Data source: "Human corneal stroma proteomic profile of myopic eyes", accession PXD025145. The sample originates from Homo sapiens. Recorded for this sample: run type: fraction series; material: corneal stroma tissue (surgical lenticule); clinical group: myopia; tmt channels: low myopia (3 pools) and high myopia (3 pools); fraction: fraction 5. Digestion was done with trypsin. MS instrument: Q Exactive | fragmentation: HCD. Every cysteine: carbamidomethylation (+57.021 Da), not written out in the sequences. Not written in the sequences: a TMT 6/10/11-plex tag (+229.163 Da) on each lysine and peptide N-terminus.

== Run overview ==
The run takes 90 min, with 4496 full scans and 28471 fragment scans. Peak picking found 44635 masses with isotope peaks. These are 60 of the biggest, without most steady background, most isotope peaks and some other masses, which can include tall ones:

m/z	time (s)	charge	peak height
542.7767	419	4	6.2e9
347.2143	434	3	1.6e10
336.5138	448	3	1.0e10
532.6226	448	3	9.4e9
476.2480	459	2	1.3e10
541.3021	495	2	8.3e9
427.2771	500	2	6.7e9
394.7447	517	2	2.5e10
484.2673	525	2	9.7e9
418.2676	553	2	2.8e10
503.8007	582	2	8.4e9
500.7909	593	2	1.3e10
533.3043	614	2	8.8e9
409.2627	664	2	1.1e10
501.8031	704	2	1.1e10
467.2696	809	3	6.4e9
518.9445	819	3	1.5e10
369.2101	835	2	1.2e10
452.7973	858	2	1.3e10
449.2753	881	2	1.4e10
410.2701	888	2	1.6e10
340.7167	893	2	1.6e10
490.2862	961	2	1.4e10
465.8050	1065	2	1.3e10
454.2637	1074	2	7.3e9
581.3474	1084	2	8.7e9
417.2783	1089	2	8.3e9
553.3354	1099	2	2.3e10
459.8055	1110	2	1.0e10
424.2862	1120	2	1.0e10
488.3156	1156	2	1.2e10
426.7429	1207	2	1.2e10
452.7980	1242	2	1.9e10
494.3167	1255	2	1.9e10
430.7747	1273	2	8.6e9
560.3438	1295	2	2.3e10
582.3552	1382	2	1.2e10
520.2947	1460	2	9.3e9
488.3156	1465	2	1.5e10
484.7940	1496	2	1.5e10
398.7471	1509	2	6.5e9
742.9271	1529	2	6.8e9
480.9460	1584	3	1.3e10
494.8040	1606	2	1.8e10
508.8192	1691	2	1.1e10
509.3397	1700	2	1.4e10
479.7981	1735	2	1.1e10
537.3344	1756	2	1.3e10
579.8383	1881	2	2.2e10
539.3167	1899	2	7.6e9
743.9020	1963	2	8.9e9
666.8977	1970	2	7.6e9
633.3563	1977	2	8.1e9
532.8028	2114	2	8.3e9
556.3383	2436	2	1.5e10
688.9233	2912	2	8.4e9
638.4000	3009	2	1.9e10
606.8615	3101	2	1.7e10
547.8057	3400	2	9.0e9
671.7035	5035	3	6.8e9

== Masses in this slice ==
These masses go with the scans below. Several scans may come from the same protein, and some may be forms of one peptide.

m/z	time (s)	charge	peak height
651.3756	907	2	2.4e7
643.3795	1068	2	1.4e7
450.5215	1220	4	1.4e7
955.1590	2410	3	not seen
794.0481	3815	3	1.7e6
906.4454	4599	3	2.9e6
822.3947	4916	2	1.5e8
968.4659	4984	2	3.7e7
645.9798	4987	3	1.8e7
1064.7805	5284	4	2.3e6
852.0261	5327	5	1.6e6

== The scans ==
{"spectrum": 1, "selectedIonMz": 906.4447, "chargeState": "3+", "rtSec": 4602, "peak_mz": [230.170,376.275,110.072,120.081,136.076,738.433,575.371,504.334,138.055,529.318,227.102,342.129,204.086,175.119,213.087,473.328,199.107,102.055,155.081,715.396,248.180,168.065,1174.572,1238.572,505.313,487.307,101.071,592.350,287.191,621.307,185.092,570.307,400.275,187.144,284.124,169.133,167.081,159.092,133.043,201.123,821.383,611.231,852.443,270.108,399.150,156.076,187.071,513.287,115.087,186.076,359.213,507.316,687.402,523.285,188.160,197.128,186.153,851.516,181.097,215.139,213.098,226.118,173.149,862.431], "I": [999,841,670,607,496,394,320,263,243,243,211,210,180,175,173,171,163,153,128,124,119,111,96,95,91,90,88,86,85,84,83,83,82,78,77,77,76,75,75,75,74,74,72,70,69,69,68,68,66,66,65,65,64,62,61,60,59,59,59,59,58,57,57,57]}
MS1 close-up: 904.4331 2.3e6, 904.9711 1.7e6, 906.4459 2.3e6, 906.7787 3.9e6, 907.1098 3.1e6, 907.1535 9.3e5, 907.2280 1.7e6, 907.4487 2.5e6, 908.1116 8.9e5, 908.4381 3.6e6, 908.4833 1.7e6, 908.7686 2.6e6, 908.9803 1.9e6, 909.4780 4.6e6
Interpretation: GLEWM(ox)GGFDPEDGETIYAQK
Estimated confidence: secure, 99%
Peaks accounted for: 101.071 [immonium Q], 102.055 [immonium E], 120.081 [immonium F], 136.076 [immonium Y], 159.092 [immonium W], 230.170 [whole tag], 287.191 [b1], 342.129 [internal DPE], 376.275 [y1], 399.150 [internal PEDG], 400.275 [b2], 487.307 [y2-NH3], 504.334 [y2], 529.318 [b3], 575.371 [y3], 687.402 [a4], 715.396 [b4], 738.433 [y4], 851.516 [y5], 862.431 [b5], 1174.572 [b9-CH4SO], 1238.572 [b9]

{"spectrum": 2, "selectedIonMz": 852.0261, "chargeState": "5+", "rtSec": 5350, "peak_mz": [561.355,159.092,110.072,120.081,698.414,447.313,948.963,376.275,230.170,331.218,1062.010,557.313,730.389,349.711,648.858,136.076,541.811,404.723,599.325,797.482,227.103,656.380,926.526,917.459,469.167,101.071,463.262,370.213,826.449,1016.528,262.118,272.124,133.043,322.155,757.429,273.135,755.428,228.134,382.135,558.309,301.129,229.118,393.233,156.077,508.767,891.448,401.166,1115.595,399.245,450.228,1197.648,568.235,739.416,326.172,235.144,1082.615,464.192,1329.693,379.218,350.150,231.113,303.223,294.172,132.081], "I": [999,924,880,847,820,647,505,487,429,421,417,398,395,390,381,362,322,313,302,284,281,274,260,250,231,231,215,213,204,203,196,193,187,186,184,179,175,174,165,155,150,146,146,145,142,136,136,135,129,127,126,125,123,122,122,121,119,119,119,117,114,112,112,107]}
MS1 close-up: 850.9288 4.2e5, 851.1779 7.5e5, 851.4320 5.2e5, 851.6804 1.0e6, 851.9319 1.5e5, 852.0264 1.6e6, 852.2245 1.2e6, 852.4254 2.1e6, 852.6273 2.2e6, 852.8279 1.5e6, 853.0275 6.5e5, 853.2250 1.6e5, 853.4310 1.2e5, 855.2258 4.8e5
Interpretation: TPEVTCVVVDVSHEDPEVQFNWYVDGVEVHNAK
Estimated confidence: secure, 99%
Peaks accounted for: 101.071 [immonium Q], 110.072 [immonium H], 120.081 [immonium F], 133.043 [immonium C(cam)], 136.076 [immonium Y], 159.092 [immonium W], 227.103 [internal PE], 228.134 [internal VQ], 229.118 [internal EV], 230.170 [whole tag], 262.118 [internal FN], 272.124 [internal VDG], 273.135 [internal NW-CO], 301.129 [internal NW], 303.223 [a1], 322.155 [internal WY-CO], 326.172 [internal PEV], 331.218 [b1], 349.711 [y4 2+], 350.150 [internal WY], 376.275 [y1], 382.135 [internal HED], 399.245 [y5 2+], 401.166 [internal DGVE], 447.313 [y2], 464.192 [internal NWY], 469.167 [internal SHED], 541.811 [y8 2+], 557.313 [b3], 561.355 [y3], 599.325 [y9 2+], 648.858 [y10 2+], 656.380 [b4], 698.414 [y4], 730.389 [y11 2+], 739.416 [b5-H2O], 757.429 [b5], 797.482 [y5], 891.448 [b14 2+], 917.459 [b6], 926.526 [y6], 948.963 [b15 2+], 1016.528 [b7], 1062.010 [b17 2+], 1082.615 [y8], 1115.595 [b8], 1197.648 [y9], 1329.693 [b10]

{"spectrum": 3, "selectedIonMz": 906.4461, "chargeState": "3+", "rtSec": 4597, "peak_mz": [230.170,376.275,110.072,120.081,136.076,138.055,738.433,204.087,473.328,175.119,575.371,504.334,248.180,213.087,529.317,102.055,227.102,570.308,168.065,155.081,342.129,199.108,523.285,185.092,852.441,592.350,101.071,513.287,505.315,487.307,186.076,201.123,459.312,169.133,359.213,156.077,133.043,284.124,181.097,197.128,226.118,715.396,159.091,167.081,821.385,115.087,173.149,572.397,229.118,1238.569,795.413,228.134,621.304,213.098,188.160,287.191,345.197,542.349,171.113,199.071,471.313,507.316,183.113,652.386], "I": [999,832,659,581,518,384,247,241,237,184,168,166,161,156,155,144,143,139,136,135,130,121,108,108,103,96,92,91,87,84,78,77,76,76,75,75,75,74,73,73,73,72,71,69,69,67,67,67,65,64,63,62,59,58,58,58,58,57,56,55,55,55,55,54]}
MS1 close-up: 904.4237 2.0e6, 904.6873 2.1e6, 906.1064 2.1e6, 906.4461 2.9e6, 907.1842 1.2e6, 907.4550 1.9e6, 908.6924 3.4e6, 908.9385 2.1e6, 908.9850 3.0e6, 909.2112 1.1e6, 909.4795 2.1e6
The same precursor as scan 1 and at about the same time. The peaks in common include that scan's b1, b3, b4, b9, y1, y2, y3 and y4.
Interpretation: GLEWM(ox)GGFDPEDGETIYAQK
Estimated confidence: probable, 90%
Peaks accounted for: 101.071 [immonium Q], 102.055 [immonium E], 120.081 [immonium F], 136.076 [immonium Y], 159.091 [immonium W], 230.170 [whole tag], 287.191 [b1], 342.129 [internal DPE], 376.275 [y1], 487.307 [y2-NH3], 504.334 [y2], 529.317 [b3], 575.371 [y3], 715.396 [b4], 738.433 [y4], 1238.569 [b9]

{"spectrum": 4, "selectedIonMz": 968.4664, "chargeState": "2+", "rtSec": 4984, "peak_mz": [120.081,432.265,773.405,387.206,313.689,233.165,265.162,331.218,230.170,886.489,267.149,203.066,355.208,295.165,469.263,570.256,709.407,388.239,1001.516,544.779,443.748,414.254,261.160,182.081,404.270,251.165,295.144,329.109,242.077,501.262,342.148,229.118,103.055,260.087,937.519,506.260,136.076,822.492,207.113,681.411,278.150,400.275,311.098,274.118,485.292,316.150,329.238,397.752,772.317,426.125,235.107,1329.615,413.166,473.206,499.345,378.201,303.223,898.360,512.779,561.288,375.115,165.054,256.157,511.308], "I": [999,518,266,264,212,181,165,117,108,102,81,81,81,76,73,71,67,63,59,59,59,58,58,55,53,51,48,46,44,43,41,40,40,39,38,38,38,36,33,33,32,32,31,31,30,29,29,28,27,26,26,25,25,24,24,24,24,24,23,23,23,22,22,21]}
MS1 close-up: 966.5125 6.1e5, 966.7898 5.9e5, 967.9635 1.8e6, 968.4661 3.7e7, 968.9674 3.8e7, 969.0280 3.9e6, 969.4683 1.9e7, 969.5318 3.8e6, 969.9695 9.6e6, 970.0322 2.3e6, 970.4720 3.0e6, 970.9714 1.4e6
Interpretation: TTPPM(ox)LDSDGSFFLY
Estimated confidence: probable, 85%
Runners-up: TTPP(ox)MLDSDGSFFLY - outside chance, 10%
Too few site-determining ions to place the modification firmly.
Peaks accounted for, assuming the first: 120.081 [immonium F], 136.076 [immonium Y], 182.081 [y1], 203.066 [internal DS], 207.113 [internal SF-CO], 229.118 [internal LD], 230.170 [whole tag], 233.165 [internal FL-CO], 235.107 [internal SF], 242.077 [internal SDG-H2O], 260.087 [internal SDG], 261.160 [internal FL], 267.149 [internal FF-CO], 295.144 [internal FF], 295.165 [y2], 303.223 [a1], 316.150 [internal LDS], 331.218 [b1], 342.148 [internal PPM(ox)], 375.115 [internal DSDG], 404.270 [a2], 414.254 [b2-H2O], 432.265 [b2], 473.206 [internal PM(ox)LD], 511.308 [b3-H2O], 570.256 [internal PPM(ox)LD], 709.407 [b5-CH4SO], 773.405 [b5], 822.492 [b6-CH4SO], 886.489 [b6], 937.519 [b7-CH4SO], 1001.516 [b7], 1329.615 [b11-H2O]

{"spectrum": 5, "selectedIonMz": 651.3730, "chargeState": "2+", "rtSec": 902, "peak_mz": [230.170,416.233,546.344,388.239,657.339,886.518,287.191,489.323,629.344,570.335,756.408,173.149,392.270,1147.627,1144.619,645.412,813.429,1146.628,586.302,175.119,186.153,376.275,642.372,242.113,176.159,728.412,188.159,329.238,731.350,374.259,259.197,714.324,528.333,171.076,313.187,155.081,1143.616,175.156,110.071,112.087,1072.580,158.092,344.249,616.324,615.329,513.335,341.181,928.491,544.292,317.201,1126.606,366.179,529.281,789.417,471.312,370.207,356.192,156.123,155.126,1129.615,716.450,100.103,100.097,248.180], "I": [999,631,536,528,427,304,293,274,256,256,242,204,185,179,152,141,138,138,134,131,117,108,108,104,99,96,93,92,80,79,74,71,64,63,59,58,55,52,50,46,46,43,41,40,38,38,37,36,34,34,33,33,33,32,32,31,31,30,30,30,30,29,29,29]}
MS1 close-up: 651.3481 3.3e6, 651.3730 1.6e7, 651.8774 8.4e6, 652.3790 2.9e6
Interpretation: GEP(ox)GAVGP(ox)K
Estimated confidence: probable, 90%
Peaks accounted for: 171.076 [internal P(ox)G], 230.170 [whole tag], 242.113 [internal P(ox)GA], 259.197 [a1], 287.191 [b1], 341.181 [internal P(ox)GAV], 376.275 [y1], 388.239 [a2], 416.233 [b2], 471.312 [y2-H2O], 489.323 [y2], 528.333 [y3-H2O], 529.281 [b3], 546.344 [y3], 586.302 [b4], 629.344 [a5], 642.372 [parent-H2O 2+], 645.412 [y4], 657.339 [b5], 716.450 [y5], 728.412 [a6], 756.408 [b6], 813.429 [b7], 886.518 [y7]

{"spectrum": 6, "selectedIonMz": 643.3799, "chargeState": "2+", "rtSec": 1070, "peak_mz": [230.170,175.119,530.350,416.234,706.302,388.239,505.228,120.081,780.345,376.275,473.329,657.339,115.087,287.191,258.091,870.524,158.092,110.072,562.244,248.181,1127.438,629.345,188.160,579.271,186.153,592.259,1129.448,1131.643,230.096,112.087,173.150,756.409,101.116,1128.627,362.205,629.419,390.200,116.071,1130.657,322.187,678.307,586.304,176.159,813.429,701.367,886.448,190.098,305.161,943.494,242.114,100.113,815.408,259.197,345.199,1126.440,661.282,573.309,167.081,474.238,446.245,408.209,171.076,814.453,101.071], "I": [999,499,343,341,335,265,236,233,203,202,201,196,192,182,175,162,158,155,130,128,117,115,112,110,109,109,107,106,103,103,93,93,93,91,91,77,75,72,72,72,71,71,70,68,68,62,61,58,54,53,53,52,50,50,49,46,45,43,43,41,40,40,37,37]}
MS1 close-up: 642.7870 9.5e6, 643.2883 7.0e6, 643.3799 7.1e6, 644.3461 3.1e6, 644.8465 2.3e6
Against scan 5, this peptide measures about 15.99 Da lighter. Shared peaks include that scan's b1, b2, b4, b5, b6, b7 and y1. Moved by the same mass: scan 5's y2 to 473.329, y3 to 530.350, y4 to 629.419, y7 to 870.524.
Interpretation: GEP(ox)GAVGPK
Estimated confidence: favoured, 75%
Peaks accounted for: 230.170 [whole tag], 242.114 [internal P(ox)GA], 259.197 [a1], 287.191 [b1], 376.275 [y1], 388.239 [a2], 416.234 [b2], 473.329 [y2], 530.350 [y3], 586.304 [b4], 629.345 [a5], 629.419 [y4], 657.339 [b5], 756.409 [b6], 813.429 [b7], 870.524 [y7]

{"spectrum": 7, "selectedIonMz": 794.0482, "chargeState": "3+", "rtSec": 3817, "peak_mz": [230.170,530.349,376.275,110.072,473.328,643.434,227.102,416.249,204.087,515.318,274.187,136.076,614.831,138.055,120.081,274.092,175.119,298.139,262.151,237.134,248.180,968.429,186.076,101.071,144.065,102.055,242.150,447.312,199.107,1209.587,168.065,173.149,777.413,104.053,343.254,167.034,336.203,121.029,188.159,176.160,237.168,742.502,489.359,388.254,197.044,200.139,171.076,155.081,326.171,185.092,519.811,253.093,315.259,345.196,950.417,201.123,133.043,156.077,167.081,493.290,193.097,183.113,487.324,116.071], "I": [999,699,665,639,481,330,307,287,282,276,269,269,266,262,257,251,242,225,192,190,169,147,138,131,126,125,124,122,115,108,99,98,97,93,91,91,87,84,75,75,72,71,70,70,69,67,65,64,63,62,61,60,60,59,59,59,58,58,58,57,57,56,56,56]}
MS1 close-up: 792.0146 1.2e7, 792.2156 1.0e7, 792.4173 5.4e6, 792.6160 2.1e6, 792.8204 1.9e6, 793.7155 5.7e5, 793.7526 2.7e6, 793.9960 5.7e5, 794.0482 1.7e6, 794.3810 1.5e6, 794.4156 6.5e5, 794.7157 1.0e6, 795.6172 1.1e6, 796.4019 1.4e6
Interpretation: none found

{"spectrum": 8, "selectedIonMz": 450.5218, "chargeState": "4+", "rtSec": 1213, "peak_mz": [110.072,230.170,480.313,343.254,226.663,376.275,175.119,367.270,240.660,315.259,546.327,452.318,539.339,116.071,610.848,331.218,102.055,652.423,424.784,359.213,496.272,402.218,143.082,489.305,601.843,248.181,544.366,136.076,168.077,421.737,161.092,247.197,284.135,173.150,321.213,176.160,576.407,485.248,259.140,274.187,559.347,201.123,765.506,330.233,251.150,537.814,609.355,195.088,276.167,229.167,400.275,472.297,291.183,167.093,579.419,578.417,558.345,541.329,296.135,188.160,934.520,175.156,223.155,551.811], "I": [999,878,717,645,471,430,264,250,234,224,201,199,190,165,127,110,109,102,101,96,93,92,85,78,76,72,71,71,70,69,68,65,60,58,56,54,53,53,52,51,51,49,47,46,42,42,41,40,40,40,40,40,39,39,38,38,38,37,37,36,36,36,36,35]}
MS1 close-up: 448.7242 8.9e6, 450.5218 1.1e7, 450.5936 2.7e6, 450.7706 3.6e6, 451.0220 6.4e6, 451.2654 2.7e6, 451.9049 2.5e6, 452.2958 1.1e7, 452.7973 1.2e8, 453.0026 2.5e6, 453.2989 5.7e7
Interpretation: LHVENEDKK
Estimated confidence: secure, 99%
Peaks accounted for: 102.055 [immonium E], 110.072 [immonium H], 230.170 [whole tag], 240.660 [b2 2+], 315.259 [a1], 343.254 [b1], 367.270 [y2 2+], 376.275 [y1], 424.784 [y3 2+], 452.318 [a2], 480.313 [b2], 489.305 [y4 2+], 537.814 [y5-NH3 2+], 546.327 [y5 2+], 601.843 [y6-H2O 2+], 610.848 [y6 2+]

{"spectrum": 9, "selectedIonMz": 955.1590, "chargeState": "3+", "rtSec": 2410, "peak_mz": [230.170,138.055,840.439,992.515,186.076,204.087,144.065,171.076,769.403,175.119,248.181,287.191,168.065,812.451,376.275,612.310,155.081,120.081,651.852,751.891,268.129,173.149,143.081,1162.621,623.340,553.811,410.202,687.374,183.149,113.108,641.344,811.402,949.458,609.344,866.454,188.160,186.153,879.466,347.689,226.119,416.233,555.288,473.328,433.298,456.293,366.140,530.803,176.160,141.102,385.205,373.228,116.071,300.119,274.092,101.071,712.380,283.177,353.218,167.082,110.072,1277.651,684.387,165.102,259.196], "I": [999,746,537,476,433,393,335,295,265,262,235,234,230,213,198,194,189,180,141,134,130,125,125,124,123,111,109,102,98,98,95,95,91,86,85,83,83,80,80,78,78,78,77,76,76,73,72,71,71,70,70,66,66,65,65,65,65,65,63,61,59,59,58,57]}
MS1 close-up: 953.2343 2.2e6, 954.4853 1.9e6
Interpretation: KGCQQGQGAEIN(deam)AISENTETLR
Estimated confidence: favoured, 65%
Runners-up: KGCQQGQGAEINAISENTETLR via the M+1 peak - outside chance, 5%
Deamidation and a 13C precursor both add about 1 Da.
Peaks accounted for, assuming the first: 101.071 [immonium Q], 175.119 [y1], 230.170 [whole tag], 530.803 [b5 2+], 623.340 [b7 2+], 651.852 [b8 2+], 687.374 [b9 2+], 751.891 [b10 2+], 949.458 [y8], 992.515 [b15-H2O 2+]

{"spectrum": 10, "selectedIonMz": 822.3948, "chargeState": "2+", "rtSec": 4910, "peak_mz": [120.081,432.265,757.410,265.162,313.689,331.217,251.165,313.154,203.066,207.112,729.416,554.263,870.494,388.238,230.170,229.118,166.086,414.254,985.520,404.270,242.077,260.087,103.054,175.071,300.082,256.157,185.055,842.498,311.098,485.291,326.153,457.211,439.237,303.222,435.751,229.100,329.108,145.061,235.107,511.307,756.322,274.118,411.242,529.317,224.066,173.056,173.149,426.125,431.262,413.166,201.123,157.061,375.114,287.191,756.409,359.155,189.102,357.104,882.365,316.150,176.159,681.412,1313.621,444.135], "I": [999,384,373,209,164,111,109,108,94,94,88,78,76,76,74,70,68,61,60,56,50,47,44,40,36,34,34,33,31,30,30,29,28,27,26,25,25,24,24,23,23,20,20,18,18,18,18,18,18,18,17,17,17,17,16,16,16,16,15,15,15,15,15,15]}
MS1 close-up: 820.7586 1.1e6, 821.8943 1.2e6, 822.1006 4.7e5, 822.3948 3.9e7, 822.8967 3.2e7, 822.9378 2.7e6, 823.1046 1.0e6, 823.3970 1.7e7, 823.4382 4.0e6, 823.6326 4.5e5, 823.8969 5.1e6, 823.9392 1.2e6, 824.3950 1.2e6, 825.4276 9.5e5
Interpretation: TTPPMLDSDGSFF
Estimated confidence: secure, 99%
Peaks accounted for: 120.081 [immonium F], 145.061 [internal GS], 166.086 [y1], 173.056 [internal DG], 175.071 [internal DS-CO], 185.055 [internal DS-H2O], 201.123 [internal LD-CO], 203.066 [internal DS], 207.112 [internal SF-CO], 229.100 [internal PM], 229.118 [internal LD], 230.170 [whole tag], 235.107 [internal SF], 242.077 [internal SDG-H2O], 260.087 [internal SDG], 303.222 [a1], 313.154 [y2], 316.150 [internal LDS], 326.153 [internal PPM], 331.217 [b1], 375.114 [internal DSDG], 404.270 [a2], 414.254 [b2-H2O], 432.265 [b2], 439.237 [internal PPML], 457.211 [y4], 511.307 [b3-H2O], 529.317 [b3], 554.263 [internal PPMLD], 729.416 [a5], 757.410 [b5], 842.498 [a6], 870.494 [b6], 985.520 [b7], 1313.621 [b11-H2O]

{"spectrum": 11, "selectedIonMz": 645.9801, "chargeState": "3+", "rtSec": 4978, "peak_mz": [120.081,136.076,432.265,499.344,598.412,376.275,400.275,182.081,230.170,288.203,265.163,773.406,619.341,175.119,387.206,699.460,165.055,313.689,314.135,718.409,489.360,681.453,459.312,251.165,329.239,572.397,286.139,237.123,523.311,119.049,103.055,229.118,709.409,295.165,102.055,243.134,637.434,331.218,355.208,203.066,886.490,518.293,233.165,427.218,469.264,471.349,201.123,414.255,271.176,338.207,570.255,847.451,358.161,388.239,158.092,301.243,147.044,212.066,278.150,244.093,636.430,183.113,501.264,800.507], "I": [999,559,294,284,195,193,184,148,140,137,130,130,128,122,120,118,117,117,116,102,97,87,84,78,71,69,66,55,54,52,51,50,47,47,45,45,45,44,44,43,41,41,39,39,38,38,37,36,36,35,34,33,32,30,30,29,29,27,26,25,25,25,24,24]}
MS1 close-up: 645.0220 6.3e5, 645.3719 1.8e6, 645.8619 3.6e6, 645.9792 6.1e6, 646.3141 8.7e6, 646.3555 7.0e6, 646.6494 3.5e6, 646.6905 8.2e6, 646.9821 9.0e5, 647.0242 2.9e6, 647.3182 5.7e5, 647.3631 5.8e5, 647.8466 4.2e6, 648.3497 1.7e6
Same neutral mass as scan 4, at another charge and at about the same time. Shared peaks include that scan's b1, b2, b5, b6, y1 and y2.
Interpretation: TTPPM(ox)LDSDGSFFLY
Estimated confidence: favoured, 80%
Runners-up: TTPP(ox)MLDSDGSFFLY - outside chance, 5%
Too few site-determining ions to place the modification firmly.
Peaks accounted for, assuming the first: 120.081 [immonium F], 136.076 [immonium Y], 182.081 [y1], 230.170 [whole tag], 295.165 [y2], 331.218 [b1], 414.255 [b2-H2O], 432.265 [b2], 570.255 [internal PPM(ox)LD], 709.409 [b5-CH4SO], 773.406 [b5], 886.490 [b6]

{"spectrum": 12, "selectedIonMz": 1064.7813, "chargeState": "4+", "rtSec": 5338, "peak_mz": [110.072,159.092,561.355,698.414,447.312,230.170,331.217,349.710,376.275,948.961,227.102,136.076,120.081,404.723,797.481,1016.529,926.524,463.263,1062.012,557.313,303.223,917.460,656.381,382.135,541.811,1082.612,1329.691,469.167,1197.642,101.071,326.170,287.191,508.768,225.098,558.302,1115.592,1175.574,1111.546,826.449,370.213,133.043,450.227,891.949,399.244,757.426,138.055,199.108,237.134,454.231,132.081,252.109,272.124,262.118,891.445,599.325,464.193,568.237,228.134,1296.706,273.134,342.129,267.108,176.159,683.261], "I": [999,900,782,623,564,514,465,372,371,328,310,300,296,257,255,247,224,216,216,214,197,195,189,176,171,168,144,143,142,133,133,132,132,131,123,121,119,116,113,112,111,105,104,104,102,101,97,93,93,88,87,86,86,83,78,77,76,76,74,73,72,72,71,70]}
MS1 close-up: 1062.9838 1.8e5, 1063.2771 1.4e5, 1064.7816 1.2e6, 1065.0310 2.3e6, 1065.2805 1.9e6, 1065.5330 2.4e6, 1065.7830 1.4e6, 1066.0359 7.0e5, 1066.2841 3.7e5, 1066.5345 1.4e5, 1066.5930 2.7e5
The same neutral mass as scan 2, in a different charge state and at about the same time. The peaks in common include scan 2's y4 2+, y5, y5 2+, y6, y8, y8 2+, y9 and y9 2+.
Interpretation: TPEVTCVVVDVSHEDPEVQFNWYVDGVEVHNAK
Estimated confidence: secure, 99%
Peaks accounted for: 101.071 [immonium Q], 110.072 [immonium H], 120.081 [immonium F], 133.043 [immonium C(cam)], 136.076 [immonium Y], 159.092 [immonium W], 199.108 [internal PE-CO], 225.098 [internal SH], 227.102 [internal PE], 228.134 [internal VQ], 230.170 [whole tag], 237.134 [internal VH], 252.109 [internal HN], 262.118 [internal FN], 267.108 [internal HE], 272.124 [internal VDG], 303.223 [a1], 326.170 [internal PEV], 331.217 [b1], 342.129 [internal EDP], 349.710 [y4 2+], 376.275 [y1], 382.135 [internal HED], 399.244 [y5 2+], 447.312 [y2], 454.231 [internal PEVQ], 464.193 [internal NWY], 469.167 [internal SHED], 541.811 [y8 2+], 557.313 [b3], 561.355 [y3], 599.325 [y9 2+], 656.381 [b4], 698.414 [y4], 757.426 [b5], 797.481 [y5], 891.445 [b14 2+], 891.949 [b14 2+ 13C], 917.460 [b6], 926.524 [y6], 948.961 [b15 2+], 1016.529 [b7], 1062.012 [b17 2+], 1082.612 [y8], 1111.546 [b18 2+], 1115.592 [b8], 1175.574 [b19 2+], 1197.642 [y9], 1296.706 [y10], 1329.691 [b10]

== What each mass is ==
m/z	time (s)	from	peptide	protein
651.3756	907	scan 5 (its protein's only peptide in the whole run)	GEP(ox)GAVGP(ox)K	COL8A2 (rests on one peptide)
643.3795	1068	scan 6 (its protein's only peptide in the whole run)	GEP(ox)GAVGPK (uncertain)	COL8A2, if the peptide is right (rests on one peptide)
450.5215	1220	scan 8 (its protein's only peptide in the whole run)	LHVENEDKK	ARCN1 (rests on one peptide)
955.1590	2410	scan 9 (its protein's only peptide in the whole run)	KGCQQGQGAEIN(deam)AISENTETLR (uncertain)	THBS2, if the peptide is right (rests on one peptide)
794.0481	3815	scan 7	unlabelled	-
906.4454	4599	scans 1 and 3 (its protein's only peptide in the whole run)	GLEWM(ox)GGFDPEDGETIYAQK	IGHV1-24 (rests on one peptide)
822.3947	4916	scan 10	TTPPMLDSDGSFF	IGHG2 (or a close relative)
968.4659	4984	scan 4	TTPPM(ox)LDSDGSFFLY (site uncertain)	IGHG2 (or a close relative)
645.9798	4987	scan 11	TTPPM(ox)LDSDGSFFLY (site uncertain)	IGHG2 (or a close relative)
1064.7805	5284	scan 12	TPEVTCVVVDVSHEDPEVQFNWYVDGVEVHNAK	IGHG2
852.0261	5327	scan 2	TPEVTCVVVDVSHEDPEVQFNWYVDGVEVHNAK	IGHG2

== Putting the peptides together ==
- Scans 2, 4, 10, 11 and 12: 3 peptides of Immunoglobulin heavy constant gamma 2 (IGHG2, P01859). These scans cover residues 135-167 and 272-286 of its 395 residues. 2 of the peptides could also come from a close relative.